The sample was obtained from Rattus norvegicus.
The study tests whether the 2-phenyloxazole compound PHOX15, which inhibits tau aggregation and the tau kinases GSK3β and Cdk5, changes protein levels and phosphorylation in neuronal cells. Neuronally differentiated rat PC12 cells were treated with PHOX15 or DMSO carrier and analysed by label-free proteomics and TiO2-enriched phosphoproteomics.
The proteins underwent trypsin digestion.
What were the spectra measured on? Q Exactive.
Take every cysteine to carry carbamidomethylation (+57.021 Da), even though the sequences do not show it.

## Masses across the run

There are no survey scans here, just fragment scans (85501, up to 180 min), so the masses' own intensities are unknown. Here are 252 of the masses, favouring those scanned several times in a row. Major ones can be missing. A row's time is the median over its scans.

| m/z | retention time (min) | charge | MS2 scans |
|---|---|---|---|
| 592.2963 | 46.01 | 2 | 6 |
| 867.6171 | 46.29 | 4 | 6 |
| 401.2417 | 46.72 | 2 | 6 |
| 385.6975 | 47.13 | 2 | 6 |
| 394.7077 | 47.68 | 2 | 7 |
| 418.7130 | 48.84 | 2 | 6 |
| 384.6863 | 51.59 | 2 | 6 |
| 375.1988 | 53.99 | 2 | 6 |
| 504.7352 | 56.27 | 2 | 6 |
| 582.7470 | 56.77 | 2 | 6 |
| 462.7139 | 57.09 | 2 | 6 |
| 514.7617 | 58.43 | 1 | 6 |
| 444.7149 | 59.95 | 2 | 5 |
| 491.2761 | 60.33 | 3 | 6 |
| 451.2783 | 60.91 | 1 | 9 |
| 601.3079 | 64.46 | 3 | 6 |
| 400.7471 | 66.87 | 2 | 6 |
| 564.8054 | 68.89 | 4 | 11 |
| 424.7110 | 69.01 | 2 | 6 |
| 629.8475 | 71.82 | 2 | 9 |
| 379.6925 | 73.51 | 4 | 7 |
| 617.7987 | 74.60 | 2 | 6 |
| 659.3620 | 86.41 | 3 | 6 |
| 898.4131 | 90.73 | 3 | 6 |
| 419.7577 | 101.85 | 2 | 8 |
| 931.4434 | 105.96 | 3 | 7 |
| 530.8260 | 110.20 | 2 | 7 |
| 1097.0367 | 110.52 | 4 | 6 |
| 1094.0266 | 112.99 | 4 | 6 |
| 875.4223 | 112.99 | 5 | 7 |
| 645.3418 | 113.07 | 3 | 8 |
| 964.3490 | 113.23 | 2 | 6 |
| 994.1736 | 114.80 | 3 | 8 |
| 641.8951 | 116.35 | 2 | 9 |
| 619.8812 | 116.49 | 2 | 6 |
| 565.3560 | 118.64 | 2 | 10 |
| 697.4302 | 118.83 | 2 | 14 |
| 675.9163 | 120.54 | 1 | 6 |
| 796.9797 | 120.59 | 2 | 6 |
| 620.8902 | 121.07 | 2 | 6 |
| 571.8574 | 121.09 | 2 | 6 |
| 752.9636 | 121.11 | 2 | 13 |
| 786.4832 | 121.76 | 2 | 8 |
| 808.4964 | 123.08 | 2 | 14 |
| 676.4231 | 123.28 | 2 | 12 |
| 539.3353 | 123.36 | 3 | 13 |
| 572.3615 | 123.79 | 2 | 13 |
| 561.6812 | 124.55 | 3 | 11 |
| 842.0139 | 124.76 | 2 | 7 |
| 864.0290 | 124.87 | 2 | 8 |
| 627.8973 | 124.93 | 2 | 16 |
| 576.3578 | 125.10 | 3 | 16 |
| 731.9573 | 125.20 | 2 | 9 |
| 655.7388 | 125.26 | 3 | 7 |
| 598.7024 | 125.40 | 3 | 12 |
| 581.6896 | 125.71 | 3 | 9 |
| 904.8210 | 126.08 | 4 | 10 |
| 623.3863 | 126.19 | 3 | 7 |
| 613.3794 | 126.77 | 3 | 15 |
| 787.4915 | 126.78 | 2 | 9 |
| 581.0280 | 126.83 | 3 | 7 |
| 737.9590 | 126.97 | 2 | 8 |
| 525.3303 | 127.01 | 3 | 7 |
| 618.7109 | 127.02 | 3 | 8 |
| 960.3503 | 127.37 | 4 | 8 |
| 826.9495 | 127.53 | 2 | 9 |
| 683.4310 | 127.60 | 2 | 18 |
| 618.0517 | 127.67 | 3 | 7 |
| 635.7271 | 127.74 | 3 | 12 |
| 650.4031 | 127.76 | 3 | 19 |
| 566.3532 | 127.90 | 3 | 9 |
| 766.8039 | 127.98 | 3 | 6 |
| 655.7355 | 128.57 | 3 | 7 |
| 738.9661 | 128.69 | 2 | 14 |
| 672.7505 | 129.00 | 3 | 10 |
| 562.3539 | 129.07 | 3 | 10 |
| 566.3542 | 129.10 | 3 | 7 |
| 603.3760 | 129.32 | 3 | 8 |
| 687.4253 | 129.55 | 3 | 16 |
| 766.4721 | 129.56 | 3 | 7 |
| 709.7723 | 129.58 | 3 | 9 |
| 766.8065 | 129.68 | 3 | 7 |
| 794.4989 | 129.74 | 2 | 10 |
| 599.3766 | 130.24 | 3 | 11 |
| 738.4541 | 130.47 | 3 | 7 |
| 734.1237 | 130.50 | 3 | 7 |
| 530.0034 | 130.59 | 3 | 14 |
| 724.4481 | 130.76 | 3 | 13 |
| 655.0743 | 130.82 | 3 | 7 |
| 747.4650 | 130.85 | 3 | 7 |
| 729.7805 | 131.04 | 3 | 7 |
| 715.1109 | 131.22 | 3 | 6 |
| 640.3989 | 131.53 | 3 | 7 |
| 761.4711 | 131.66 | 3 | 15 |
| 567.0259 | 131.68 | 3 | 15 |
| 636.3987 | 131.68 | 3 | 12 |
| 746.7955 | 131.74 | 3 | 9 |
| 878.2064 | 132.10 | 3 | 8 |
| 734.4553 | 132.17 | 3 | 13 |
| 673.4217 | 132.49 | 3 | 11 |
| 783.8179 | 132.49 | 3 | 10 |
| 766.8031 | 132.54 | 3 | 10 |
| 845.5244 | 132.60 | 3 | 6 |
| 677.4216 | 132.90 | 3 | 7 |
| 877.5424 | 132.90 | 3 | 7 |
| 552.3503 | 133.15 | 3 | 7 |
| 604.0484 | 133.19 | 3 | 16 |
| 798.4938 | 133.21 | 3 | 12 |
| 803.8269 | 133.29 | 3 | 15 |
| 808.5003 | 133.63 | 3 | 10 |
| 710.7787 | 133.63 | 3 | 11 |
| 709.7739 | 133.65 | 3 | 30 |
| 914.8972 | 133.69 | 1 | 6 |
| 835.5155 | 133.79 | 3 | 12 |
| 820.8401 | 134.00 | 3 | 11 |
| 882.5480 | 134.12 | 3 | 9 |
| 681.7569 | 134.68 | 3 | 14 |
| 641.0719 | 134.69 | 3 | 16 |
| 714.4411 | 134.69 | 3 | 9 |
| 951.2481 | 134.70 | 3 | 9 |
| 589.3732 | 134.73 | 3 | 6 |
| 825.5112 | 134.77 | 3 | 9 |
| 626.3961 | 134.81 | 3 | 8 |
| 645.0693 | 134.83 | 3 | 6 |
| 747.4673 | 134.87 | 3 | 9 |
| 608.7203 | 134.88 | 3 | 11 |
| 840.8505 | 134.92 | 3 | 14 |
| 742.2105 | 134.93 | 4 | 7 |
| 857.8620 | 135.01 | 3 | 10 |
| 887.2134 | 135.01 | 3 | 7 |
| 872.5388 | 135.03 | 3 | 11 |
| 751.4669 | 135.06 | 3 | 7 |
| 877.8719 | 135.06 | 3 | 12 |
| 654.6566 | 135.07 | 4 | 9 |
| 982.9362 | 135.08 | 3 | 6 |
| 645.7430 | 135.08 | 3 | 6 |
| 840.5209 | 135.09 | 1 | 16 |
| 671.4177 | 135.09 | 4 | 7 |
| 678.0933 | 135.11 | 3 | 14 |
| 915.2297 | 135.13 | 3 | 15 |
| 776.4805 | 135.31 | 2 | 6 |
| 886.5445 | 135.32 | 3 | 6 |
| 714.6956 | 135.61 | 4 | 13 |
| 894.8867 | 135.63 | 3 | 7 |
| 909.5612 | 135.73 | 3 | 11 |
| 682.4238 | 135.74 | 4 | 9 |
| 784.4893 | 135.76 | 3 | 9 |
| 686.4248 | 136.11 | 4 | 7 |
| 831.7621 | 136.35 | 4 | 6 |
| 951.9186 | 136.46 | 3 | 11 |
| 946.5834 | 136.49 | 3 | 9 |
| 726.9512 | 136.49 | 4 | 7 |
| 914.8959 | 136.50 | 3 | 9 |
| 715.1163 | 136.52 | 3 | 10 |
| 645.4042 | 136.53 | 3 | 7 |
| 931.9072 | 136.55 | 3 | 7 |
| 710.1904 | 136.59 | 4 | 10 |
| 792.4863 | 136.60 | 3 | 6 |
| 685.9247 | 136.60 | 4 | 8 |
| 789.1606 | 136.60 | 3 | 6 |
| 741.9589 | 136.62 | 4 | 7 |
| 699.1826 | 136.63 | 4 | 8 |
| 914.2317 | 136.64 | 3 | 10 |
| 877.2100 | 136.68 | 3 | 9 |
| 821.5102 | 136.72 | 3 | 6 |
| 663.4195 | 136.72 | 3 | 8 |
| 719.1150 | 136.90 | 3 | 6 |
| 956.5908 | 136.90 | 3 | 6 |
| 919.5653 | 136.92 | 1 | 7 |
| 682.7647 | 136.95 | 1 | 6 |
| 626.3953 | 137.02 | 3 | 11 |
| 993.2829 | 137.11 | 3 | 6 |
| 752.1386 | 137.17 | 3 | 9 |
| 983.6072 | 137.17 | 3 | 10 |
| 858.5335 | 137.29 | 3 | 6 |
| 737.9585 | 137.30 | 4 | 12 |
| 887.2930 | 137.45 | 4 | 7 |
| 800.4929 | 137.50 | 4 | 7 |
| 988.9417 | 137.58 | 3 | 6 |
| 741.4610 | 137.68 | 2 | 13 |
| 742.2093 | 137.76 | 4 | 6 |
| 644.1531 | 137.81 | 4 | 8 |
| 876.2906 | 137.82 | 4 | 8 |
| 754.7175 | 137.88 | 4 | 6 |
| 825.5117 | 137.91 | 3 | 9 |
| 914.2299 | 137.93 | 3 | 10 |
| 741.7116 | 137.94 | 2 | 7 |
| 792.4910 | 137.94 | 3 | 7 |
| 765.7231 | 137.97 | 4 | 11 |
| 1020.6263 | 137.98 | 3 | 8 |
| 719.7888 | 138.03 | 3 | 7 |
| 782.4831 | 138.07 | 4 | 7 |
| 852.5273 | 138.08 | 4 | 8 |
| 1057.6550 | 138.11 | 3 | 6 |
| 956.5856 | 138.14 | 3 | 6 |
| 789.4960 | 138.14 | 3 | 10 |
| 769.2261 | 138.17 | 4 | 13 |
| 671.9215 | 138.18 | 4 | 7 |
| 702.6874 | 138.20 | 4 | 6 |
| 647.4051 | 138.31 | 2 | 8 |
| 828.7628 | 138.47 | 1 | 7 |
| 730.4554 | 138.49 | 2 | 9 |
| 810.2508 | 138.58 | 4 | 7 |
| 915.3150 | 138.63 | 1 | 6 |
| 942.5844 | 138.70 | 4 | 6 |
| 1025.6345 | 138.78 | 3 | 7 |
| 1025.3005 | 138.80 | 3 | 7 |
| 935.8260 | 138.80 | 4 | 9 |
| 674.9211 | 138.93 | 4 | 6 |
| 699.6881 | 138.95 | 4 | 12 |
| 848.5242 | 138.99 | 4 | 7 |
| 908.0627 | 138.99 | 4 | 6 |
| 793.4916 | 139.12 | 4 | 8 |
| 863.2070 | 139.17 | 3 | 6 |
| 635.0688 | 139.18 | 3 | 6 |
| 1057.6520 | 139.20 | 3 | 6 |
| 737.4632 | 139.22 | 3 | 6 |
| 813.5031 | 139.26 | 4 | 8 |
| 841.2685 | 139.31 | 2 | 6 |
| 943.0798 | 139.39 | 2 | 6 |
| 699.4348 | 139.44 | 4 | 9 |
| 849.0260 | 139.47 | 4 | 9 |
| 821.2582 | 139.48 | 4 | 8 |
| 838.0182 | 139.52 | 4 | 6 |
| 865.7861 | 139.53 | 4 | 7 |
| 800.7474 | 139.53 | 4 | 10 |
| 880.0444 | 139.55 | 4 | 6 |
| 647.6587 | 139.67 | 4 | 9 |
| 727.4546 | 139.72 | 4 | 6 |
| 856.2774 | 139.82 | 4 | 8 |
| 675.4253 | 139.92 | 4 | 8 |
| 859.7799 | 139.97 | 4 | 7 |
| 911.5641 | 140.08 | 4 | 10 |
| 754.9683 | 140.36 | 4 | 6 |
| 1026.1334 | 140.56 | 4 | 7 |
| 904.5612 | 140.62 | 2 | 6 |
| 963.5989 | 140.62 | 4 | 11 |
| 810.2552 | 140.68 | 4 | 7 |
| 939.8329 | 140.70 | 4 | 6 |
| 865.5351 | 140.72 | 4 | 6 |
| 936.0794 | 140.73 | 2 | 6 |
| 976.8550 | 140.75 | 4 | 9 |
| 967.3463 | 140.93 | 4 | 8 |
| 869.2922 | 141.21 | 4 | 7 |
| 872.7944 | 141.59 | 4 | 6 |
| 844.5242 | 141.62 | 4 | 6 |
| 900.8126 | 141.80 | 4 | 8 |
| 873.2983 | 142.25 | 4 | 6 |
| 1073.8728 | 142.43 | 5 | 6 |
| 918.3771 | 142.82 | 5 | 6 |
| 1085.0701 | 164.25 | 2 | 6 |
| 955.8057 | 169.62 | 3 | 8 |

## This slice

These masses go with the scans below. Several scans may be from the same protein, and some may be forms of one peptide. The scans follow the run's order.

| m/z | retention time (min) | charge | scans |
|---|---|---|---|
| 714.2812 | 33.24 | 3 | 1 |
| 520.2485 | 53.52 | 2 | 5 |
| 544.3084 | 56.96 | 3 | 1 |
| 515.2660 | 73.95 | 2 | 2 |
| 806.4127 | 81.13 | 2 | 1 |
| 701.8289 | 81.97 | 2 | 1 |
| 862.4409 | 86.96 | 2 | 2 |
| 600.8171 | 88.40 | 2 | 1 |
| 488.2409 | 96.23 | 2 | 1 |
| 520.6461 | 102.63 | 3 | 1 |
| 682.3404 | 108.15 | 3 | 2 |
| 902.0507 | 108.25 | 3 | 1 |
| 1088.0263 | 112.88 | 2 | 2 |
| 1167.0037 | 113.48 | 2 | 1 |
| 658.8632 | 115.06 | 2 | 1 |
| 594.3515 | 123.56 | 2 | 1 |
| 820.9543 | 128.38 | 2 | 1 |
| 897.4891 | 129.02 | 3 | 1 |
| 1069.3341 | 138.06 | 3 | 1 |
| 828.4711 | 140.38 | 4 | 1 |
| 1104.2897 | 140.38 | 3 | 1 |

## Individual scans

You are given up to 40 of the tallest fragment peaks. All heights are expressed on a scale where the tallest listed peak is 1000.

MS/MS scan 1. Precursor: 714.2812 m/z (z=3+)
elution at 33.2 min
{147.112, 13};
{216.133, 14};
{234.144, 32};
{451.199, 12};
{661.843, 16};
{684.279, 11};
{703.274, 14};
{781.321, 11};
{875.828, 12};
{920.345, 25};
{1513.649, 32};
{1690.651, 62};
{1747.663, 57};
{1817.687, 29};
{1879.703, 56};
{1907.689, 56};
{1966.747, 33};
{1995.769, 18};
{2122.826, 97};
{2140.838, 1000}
Annotated peaks: 147.112 y1 +K, 234.144 y2 +S, 451.199 y4 +GC, 703.274 b5, 920.345 b7 +GC, 781.321 b13^2, 1690.651 b14 +E, 1747.663 b15 +G, 1907.689 b16 +C, 216.133 y2-H2O, 1966.747 y17-H2O, 1879.703 a16, 2140.838 precursor
Matches: {"RQCEEGCPDRESGEGCSK": "90%"}

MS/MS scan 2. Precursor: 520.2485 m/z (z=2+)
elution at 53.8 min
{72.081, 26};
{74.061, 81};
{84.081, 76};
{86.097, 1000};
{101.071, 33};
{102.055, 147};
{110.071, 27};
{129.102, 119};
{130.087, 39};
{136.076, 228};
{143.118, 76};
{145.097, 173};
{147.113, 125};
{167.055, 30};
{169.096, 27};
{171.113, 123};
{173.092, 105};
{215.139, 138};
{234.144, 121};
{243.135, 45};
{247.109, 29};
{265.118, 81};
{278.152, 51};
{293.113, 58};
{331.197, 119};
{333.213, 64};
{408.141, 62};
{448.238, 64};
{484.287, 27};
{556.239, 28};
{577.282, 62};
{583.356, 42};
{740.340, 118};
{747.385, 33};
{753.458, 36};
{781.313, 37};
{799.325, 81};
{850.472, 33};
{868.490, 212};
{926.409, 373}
Annotated peaks: 147.113 y1 +K, 234.144 y2 +S, 333.213 y3 +V, 448.238 y4 +D, 577.282 y5 +E, 740.340 y6 +Y, 926.409 y8 +GE, 171.113 b2 +LG, 129.102 y1-H2O, 130.087 y1-NH3, 143.118 a2, 265.118 EY-CO internal, 293.113 EY internal, 408.141 YED internal, 72.081 Imm-V, 84.081 Imm-K-NH3, 86.097 Imm-L/I, 102.055 Imm-E, 136.076 Imm-Y
Matches: {"LGEYEDVSK": "99%"}
Likely co-fragmented peptide: TADGIVSHLK (2+), giving 173.092 b2, 484.287 y4, 583.356 y5, 753.458 y7, 868.490 y8

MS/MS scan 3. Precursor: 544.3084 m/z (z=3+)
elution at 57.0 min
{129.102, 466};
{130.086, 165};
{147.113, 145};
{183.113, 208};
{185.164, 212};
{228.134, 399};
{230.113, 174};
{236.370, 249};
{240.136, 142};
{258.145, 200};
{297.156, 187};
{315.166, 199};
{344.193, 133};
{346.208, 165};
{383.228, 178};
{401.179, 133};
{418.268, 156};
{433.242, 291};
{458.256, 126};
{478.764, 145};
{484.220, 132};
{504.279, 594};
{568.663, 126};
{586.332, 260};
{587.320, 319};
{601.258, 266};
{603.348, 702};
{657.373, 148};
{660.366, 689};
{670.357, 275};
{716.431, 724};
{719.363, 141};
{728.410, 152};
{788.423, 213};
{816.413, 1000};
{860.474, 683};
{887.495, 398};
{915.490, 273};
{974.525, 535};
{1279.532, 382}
Annotated peaks: 147.113 y1 +K, 346.208 y3 +AQ, 433.242 y4 +S, 504.279 y5 +A, 603.348 y6 +V, 716.431 y7 +L, 587.320 b5, 915.490 b8 +TQV, 129.102 y1-H2O, 130.086 y1-NH3, 258.145 y2-NH3, 670.357 b6-H2O, 887.495 a8, 228.134 QV internal, 230.113 TQ internal
Matches: {"VRTTETQVLVASAQK": "99%"}

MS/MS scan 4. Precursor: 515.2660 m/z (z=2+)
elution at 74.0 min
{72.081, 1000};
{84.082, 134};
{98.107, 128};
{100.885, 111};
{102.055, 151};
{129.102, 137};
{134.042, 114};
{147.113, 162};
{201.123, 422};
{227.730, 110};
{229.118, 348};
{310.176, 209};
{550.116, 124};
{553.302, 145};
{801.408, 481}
Annotated peaks: 147.113 y1 +K, 310.176 y2 +Y, 553.302 y5 +SGV, 801.408 y7 +TF, 229.118 b2 +VE, 129.102 y1-H2O, 201.123 a2, 72.081 Imm-V, 84.082 Imm-K-NH3, 102.055 Imm-E
Matches: {"VETFSGVYK": "99%"}

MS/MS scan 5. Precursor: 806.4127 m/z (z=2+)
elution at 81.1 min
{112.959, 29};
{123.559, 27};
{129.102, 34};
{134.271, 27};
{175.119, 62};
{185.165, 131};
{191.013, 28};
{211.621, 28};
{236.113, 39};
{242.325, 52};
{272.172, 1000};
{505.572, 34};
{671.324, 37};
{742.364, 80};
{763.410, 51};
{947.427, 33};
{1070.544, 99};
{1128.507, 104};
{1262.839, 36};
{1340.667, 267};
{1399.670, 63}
Annotated peaks: 175.119 y1 +R, 272.172 y2 +P, 671.324 y5 +HFD, 742.364 y6 +A, 1070.544 y9 +SQL, 1399.670 y13, 1340.667 b13, 185.165 a2
Matches: {"IVGSNASQLAHFDPR": "90%"}

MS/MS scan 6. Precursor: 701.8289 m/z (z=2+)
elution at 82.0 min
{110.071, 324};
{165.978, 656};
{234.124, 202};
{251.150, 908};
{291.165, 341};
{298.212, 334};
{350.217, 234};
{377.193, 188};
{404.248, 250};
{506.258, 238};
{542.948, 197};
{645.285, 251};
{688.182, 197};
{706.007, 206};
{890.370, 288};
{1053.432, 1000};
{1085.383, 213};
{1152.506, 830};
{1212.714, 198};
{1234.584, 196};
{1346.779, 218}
Annotated peaks: 890.370 y8, 1053.432 y9 +Y, 1152.506 y10 +V, 645.285 y11^2 +H, 251.150 b2 +IH, 350.217 b3 +V, 377.193 y3-H2O, 110.071 Imm-H
Matches: {"IHVYGYSMGYGR": "90%"}

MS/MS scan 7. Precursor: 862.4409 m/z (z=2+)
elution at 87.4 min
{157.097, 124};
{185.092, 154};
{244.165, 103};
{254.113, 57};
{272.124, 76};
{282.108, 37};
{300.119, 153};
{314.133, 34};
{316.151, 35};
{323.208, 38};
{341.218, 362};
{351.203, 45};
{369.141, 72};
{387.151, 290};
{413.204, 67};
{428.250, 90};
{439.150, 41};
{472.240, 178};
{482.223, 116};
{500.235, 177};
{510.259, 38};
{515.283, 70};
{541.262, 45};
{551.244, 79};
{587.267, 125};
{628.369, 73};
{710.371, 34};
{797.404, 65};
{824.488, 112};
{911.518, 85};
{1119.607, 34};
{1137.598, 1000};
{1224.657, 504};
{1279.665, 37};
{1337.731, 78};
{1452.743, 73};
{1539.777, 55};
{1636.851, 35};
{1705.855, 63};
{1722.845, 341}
Annotated peaks: 244.165 y2 +PK, 341.218 y3 +P, 428.250 y4 +S, 515.283 y5 +S, 628.369 y6 +L, 824.488 y8 +PV, 911.518 y9 +S, 1224.657 y12 +SPE, 1337.731 y13 +L, 1539.777 y15 +SD, 1636.851 y16 +P, 185.092 b2 +SP, 272.124 b3 +S, 387.151 b4 +D, 500.235 b5 +L, 587.267 b6 +S, 323.208 y3-H2O, 1119.607 y11-H2O, 254.113 b3-H2O, 369.141 b4-H2O, 482.223 b5-H2O, 157.097 a2, 472.240 a5, 282.108 PSD-H2O internal, 300.119 PSD internal, 314.133 SPE internal, 316.151 SDL internal, 413.204 PSDL internal, 510.259 PESPV internal
Matches: {"SPSDLSPESPVLSSPPK": "99%"}

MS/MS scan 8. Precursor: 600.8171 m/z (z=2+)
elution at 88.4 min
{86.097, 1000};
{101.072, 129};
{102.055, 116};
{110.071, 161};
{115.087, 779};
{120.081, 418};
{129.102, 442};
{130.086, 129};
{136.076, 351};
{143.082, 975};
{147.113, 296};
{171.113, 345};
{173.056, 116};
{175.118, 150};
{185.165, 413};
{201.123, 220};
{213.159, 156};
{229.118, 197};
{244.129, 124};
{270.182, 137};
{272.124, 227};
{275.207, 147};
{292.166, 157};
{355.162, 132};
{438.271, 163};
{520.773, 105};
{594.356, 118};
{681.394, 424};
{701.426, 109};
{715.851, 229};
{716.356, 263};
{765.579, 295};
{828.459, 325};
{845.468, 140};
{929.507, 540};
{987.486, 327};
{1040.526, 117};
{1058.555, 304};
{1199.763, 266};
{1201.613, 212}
Annotated peaks: 147.113 y1 +K, 275.207 y2 +K, 438.271 y3 +Y, 594.356 y5 +GV, 681.394 y6 +S, 828.459 y7 +F, 929.507 y8 +T, 1058.555 y9 +E, 143.082 b1 +[Carbamyl]-V, 272.124 b2 +E, 129.102 y1-H2O, 130.086 y1-NH3, 1040.526 y9-H2O, 520.773 y9-H2O^2, 355.162 b3-H2O, 115.087 a1, 244.129 a2, 292.166 YK internal, 102.055 Imm-E, 120.081 Imm-F, 136.076 Imm-Y
Matches: {"[Carbamyl]-VETFSGVYKK": "85%"}

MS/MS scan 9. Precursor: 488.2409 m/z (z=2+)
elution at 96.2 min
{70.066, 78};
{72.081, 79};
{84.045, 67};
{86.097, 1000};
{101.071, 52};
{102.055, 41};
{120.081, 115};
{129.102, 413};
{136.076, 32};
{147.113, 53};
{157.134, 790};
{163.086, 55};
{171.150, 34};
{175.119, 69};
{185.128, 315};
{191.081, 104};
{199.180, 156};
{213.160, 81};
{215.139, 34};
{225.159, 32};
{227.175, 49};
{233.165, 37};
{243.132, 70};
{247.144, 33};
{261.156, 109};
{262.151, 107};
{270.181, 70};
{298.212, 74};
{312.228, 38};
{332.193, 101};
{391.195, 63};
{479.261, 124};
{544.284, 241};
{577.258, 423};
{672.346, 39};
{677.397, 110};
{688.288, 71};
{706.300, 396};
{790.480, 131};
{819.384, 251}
Annotated peaks: 175.119 y1 +R, 391.195 y3 +SE, 577.258 y5 +EG, 706.300 y6 +E, 213.160 b2 +VL, 270.181 b3 +G, 688.288 y6-H2O, 72.081 Imm-V, 84.045 Imm-E-H2O, 86.097 Imm-L/I, 102.055 Imm-E
Matches: {"VLGEEGSER": "95%"}
Likely co-fragmented peptide: AILVVFANK (2+), giving 147.113 y1, 185.128 b2, 261.156 y2, 298.212 b3, 332.193 y3, 479.261 y4, 677.397 y6, 790.480 y7

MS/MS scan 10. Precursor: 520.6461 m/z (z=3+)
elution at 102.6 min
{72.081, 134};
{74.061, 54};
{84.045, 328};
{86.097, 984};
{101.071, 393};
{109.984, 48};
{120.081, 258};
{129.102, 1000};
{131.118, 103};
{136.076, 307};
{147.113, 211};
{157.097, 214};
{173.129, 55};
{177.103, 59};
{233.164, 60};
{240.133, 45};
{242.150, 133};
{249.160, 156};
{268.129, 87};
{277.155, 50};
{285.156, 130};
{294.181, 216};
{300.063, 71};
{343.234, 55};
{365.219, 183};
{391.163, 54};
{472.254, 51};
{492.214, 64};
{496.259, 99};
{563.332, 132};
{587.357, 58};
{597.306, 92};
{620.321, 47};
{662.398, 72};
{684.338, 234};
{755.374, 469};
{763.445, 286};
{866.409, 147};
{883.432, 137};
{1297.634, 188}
Annotated peaks: 147.113 y1 +K, 74.061 y1^2, 343.234 y3 +PV, 587.357 y5 +PF, 294.181 y5^2, 129.102 y1-H2O, 472.254 b4-H2O, 101.071 a1, 72.081 Imm-V, 84.045 Imm-E-H2O, 86.097 Imm-L/I, 120.081 Imm-F
Matches: {"QTIFLLEKPFPVK": "90%"}

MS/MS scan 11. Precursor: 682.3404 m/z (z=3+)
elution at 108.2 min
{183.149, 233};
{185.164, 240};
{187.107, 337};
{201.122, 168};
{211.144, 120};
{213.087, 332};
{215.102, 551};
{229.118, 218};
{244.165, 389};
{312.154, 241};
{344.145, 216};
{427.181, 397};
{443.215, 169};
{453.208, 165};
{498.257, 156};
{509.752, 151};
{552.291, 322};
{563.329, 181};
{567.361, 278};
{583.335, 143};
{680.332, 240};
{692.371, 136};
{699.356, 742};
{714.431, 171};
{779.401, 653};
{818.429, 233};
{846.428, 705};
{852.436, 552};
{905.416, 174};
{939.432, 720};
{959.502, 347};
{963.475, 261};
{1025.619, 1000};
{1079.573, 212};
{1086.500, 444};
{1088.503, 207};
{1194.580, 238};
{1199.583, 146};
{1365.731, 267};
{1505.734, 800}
Annotated peaks: 244.165 y2 +PK, 563.329 y4 +YR, 692.371 y5 +E, 779.401 y6 +S, 939.432 y7 +C, 1086.500 y8 +F, 1199.583 y9 +L, 552.291 b5, 699.356 b6 +F, 846.428 b7 +F, 959.502 b8 +L, 818.429 a7
Matches: {"[Carbamyl]-RPPSAFFLFCSEYRPK": "70%"}

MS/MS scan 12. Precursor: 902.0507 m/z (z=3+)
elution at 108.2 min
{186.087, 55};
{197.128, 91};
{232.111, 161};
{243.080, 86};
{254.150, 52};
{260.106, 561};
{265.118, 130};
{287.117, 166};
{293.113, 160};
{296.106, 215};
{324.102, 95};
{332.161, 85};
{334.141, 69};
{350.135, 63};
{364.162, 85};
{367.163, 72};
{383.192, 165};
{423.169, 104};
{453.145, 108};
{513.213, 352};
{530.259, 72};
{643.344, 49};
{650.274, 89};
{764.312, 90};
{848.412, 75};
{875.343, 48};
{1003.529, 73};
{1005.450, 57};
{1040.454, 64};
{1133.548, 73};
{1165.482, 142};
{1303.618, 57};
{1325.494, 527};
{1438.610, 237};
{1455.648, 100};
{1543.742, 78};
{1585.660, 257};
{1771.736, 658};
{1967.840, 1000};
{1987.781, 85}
Annotated peaks: 287.117 y2 +HM, 513.213 y4 +PE, 650.274 y5 +H, 764.312 y6 +N, 1005.450 y8 +LQ, 1165.482 y9 +C, 1325.494 y10 +C, 1438.610 y11 +I, 1585.660 y12 +F, 1771.736 y14 +GE, 1967.840 y16 +PV, 260.106 b2 +VC, 423.169 b3 +Y, 875.343 y7-NH3, 232.111 a2, 186.087 GQ internal, 197.128 PV internal, 254.150 PVG internal, 265.118 YE-CO internal, 293.113 YE internal, 296.106 CY-CO internal, 324.102 CY internal, 334.141 GEF internal, 350.135 YEG internal, 364.162 HPE internal, 383.192 PVGE internal, 453.145 CYE internal, 530.259 PVGEF internal, 643.344 PVGEFI internal
Matches: {"VCYEGQPVGEFICCLQNHPEHM": "99%"}

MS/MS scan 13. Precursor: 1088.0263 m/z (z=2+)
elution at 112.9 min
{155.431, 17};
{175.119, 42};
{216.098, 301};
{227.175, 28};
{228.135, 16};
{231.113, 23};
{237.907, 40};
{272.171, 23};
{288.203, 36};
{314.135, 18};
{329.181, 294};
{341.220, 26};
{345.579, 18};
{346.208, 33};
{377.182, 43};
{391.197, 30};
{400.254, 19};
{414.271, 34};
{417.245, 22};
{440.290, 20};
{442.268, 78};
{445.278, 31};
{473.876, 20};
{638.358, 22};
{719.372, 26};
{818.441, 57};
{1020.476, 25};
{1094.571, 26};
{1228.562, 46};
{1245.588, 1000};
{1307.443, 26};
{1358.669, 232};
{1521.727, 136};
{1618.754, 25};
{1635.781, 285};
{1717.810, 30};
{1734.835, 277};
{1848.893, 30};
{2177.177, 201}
Annotated peaks: none
Matches: none found
Seems to contain ions of: TNLIVNYLPQNMTQEELR (2+), giving 175.119 y1, 216.098 b2, 288.203 y2, 329.181 b3, 417.245 y3, 442.268 b4, 818.441 b7, 1020.476 y8, 1245.588 y10, 1358.669 y11, 1521.727 y12, 1635.781 y13

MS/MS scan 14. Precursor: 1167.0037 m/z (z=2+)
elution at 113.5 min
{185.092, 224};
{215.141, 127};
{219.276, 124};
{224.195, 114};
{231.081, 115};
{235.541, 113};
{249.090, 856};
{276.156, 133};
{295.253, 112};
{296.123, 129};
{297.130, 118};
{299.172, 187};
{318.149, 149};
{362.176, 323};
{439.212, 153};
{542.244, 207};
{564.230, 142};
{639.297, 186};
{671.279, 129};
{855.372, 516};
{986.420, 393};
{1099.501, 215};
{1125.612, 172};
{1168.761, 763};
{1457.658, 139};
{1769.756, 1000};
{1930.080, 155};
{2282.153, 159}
Annotated peaks: 276.156 y2 +EK, 439.212 y3 +Y, 639.297 y5 +EA, 855.372 y7 +SE, 986.420 y8 +M, 1099.501 y9 +L, 1769.756 y15, 249.090 b2 +M[Oxidation]T, 362.176 b3 +L, 564.230 b5 +SD, 185.092 b2-CH4SO, 231.081 b2-H2O, 215.141 TL internal, 542.244 PSELD internal
Matches: {"M[Oxidation]TLSDPSELDELMSEEAYEK": "90%"}

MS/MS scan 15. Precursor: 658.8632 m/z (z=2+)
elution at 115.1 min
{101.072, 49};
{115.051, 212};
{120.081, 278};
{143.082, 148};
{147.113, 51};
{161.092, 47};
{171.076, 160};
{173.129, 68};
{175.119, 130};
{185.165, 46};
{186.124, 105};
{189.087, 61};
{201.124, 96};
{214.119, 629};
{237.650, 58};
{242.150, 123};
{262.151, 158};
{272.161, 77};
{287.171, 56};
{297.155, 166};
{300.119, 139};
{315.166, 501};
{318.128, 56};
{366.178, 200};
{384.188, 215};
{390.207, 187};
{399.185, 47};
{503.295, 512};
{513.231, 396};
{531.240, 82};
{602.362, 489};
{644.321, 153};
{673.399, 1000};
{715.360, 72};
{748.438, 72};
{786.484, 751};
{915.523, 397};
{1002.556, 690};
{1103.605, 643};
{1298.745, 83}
Annotated peaks: 175.119 y1 +R, 673.399 y5, 915.523 y7 +LE, 1002.556 y8 +S, 315.166 b3 +KDA, 644.321 b6 +SLE, 297.155 b3-H2O, 384.188 b4-H2O, 287.171 a3, 272.161 ASL internal, 101.072 Imm-Q
Matches: {"KDASLEELQKR": "80%", "KDASELELQKR": "5%"}
The peaks leave doubt about the order of one residue pair.

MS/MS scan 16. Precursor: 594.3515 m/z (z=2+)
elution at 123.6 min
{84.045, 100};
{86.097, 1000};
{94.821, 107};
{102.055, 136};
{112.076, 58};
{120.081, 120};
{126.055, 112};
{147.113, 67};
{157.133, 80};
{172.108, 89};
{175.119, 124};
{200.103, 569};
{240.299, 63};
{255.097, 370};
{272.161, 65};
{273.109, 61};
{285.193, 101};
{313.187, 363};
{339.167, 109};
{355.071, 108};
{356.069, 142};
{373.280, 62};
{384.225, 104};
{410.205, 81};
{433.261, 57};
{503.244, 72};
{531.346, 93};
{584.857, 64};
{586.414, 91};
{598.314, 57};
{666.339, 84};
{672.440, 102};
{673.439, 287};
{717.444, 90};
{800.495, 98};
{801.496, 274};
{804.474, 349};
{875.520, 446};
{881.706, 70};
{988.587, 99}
Annotated peaks: 147.113 y1 +K, 373.280 y3 +IL, 531.346 y5 +GT, 717.444 y7 +SV, 804.474 y8 +S, 875.520 y9 +A, 988.587 y10 +I, 200.103 b2 +[Carbamyl]-GV, 313.187 b3 +I, 384.225 b4 +A, 172.108 a2, 285.193 a3, 272.161 IAS internal, 86.097 Imm-L/I
Matches: {"[Carbamyl]-GVIASSVGTILK": "85%"}

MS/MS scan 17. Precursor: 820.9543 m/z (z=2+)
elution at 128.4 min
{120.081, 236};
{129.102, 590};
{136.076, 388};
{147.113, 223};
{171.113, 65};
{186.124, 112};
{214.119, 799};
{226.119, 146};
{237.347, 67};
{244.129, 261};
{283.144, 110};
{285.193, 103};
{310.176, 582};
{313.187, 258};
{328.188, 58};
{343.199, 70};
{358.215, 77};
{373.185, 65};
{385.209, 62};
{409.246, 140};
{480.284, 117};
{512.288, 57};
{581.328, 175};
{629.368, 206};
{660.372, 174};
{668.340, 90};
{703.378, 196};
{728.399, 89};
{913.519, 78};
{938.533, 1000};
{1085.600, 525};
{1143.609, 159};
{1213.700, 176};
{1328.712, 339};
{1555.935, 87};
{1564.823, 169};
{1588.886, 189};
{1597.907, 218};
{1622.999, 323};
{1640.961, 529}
Annotated peaks: 147.113 y1 +K, 310.176 y2 +Y, 409.246 y3 +V, 480.284 y4 +A, 581.328 y5 +T, 728.399 y6 +F, 938.533 y8 +PL, 1085.600 y9 +F, 1213.700 y10 +K, 1328.712 y11 +D, 214.119 b2 +[Carbamyl]-GL, 313.187 b3 +V, 703.378 b6 +DKF, 913.519 b8 +PL, 129.102 y1-H2O, 1143.609 b10-H2O, 186.124 a2, 285.193 a3, 171.113 AV internal, 244.129 DK internal, 328.188 LVD internal, 343.199 VDK internal, 358.215 FPL internal, 629.368 PLFTAV internal, 120.081 Imm-F, 136.076 Imm-Y
Matches: {"[Carbamyl]-GLVDKFPLFTAVYK": "80%"}

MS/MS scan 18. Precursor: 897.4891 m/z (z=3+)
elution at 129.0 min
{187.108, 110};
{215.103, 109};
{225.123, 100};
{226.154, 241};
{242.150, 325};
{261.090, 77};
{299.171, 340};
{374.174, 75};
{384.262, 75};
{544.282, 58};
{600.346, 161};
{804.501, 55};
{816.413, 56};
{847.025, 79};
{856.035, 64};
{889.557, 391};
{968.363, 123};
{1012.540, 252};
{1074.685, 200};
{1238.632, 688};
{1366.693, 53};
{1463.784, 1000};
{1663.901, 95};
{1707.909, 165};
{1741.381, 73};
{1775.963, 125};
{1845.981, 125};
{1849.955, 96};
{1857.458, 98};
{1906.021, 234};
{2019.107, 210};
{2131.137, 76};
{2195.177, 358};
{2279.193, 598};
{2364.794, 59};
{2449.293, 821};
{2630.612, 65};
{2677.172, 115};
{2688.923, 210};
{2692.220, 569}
Annotated peaks: 600.346 y6, 816.413 y8 +TD, 1012.540 y10 +PV, 1238.632 y12 +PE, 1463.784 y14 +PK, 1663.901 y16 +SI, 1906.021 y18 +LE, 2019.107 y19 +L, 2279.193 y21 +ME, 2449.293 y23 +GI, 242.150 b2 +LQ, 299.171 b3 +G, 1775.963 b16, 2131.137 y20-NH3, 225.123 b2-NH3, 187.108 VS internal, 215.103 DV internal, 226.154 PK internal, 261.090 ME internal, 374.174 IME internal
Matches: {"LQGIMELLESIPKPEPVTDVSAPAR": "99%"}

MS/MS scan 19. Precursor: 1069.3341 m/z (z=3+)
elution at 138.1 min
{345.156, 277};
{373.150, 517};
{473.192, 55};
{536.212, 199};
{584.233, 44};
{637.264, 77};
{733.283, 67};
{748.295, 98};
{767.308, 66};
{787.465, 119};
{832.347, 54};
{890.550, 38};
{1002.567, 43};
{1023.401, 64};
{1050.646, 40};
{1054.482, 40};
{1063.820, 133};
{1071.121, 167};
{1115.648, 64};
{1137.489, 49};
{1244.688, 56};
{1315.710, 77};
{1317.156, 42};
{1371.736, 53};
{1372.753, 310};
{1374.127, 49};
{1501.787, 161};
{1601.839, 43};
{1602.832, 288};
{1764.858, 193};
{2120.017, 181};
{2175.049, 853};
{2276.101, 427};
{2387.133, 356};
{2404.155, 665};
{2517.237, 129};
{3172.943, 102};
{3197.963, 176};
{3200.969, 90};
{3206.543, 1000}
Annotated peaks: none
Matches: unassigned

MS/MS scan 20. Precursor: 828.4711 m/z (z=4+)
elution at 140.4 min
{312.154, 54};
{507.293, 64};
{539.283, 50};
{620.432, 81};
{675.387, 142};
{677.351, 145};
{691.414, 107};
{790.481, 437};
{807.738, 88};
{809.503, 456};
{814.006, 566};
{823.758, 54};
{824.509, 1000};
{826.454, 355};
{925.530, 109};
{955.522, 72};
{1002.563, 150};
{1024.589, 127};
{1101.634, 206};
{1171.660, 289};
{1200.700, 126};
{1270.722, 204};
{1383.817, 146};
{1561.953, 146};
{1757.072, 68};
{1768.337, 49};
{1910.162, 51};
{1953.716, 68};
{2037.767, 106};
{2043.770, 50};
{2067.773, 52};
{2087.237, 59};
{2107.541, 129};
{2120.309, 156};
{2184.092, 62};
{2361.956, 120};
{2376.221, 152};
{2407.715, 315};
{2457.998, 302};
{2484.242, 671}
Annotated peaks: 826.454 y7, 925.530 y8 +V, 1024.589 y9 +V, 1171.660 y10 +F, 1270.722 y11 +V, 1383.817 y12 +L, 691.414 b7, 790.481 b8 +V, 1002.563 b10 +PD, 1101.634 b11 +V, 1200.700 b12 +V, 312.154 VPD internal, 507.293 PPNVV internal, 539.283 PDVVQ internal
Matches: {"LPPNVVAVPDVVQAATGADILVFVVPHQFIGK": "90%"}

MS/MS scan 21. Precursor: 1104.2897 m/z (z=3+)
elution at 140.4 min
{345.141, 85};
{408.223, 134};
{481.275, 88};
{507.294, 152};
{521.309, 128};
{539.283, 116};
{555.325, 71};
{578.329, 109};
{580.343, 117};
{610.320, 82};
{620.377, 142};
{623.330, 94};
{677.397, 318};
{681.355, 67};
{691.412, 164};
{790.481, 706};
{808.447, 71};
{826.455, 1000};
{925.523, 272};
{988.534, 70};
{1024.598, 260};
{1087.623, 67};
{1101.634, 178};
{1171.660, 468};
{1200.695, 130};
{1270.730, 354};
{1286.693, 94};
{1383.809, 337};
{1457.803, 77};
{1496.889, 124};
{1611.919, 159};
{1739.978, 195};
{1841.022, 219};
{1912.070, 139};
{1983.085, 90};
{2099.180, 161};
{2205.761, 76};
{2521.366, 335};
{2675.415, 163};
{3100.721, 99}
Same neutral mass as scan 20, at another charge and at about the same time. Shared peaks include scan 20's b11, b12, y7, y8, y9, y10, y11 and y12.
Annotated peaks: 826.455 y7, 925.523 y8 +V, 1024.598 y9 +V, 1171.660 y10 +F, 1270.730 y11 +V, 1383.809 y12 +L, 1496.889 y13 +I, 1611.919 y14 +D, 1739.978 y16 +GA, 1841.022 y17 +T, 1912.070 y18 +A, 1983.085 y19 +A, 2521.366 y24, 3100.721 y30, 521.309 b5, 620.377 b6 +V, 691.412 b7 +A, 790.481 b8 +V, 1101.634 b11 +PDV, 1200.695 b12 +V, 345.141 TGAD internal, 408.223 PPNV internal, 481.275 PNVVA internal, 507.294 PPNVV internal, 539.283 PDVVQ internal, 578.329 PPNVVA internal, 580.343 PNVVAV internal, 610.320 PDVVQA internal, 623.330 PHQFI internal
Matches: {"LPPNVVAVPDVVQAATGADILVFVVPHQFIGK": "99%"}

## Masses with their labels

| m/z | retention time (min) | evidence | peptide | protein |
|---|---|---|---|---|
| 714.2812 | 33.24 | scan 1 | RQCEEGCPDRESGEGCSK | Htatsf1 |
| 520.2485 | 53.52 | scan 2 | LGEYEDVSK | Tbcb |
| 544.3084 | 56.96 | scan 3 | VRTTETQVLVASAQK | Hars1 |
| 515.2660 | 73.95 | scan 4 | VETFSGVYK | Rps7 |
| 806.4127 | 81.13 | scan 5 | IVGSNASQLAHFDPR | Gpd1 |
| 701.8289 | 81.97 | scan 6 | IHVYGYSMGYGR | Phpt1 |
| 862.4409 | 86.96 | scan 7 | SPSDLSPESPVLSSPPK | Stmn3 |
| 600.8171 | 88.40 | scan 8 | [Carbamyl]-VETFSGVYKK | Rps7 |
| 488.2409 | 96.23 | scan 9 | VLGEEGSER | Htatsf1 |
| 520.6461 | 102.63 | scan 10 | QTIFLLEKPFPVK | Prmt3 |
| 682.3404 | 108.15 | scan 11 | [Carbamyl]-RPPSAFFLFCSEYRPK (uncertain) | Hmgb1, if the peptide is right |
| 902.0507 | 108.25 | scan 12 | VCYEGQPVGEFICCLQNHPEHM | Gpd1 |
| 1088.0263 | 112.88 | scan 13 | no label | - |
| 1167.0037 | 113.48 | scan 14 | M[Oxidation]TLSDPSELDELMSEEAYEK | Gcsh |
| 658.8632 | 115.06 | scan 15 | KDASLEELQKR (uncertain) | Stmn3, if the peptide is right |
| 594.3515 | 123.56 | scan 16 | [Carbamyl]-GVIASSVGTILK | Ctps1 |
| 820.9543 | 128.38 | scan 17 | [Carbamyl]-GLVDKFPLFTAVYK (uncertain) | Gpd1, if the peptide is right |
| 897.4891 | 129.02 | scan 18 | LQGIMELLESIPKPEPVTDVSAPAR | Vps13a |
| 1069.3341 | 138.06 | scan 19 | no label | - |
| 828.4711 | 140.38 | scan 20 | LPPNVVAVPDVVQAATGADILVFVVPHQFIGK | Gpd1 |
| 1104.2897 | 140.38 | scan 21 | LPPNVVAVPDVVQAATGADILVFVVPHQFIGK | Gpd1 |

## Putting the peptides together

- Scans 1 and 9: 2 peptides of 17S U2 SnRNP complex component HTATSF1 (Htatsf1, A6KSQ2). These scans cover residues 471-488 and 625-633 of its 776 residues.
- Scans 4 and 8: 2 peptides of Small ribosomal subunit protein eS7 (Rps7, P62083). These scans cover residues 170-179 of its 194 residues.
- Scans 5, 12, 20 and 21: 3 peptides of Glycerol-3-phosphate dehydrogenase [NAD(+)], cytoplasmic (Gpd1, O35077). These scans cover residues 21-35, 69-100 and 328-349 of its 349 residues. Scan 17 may belong here too.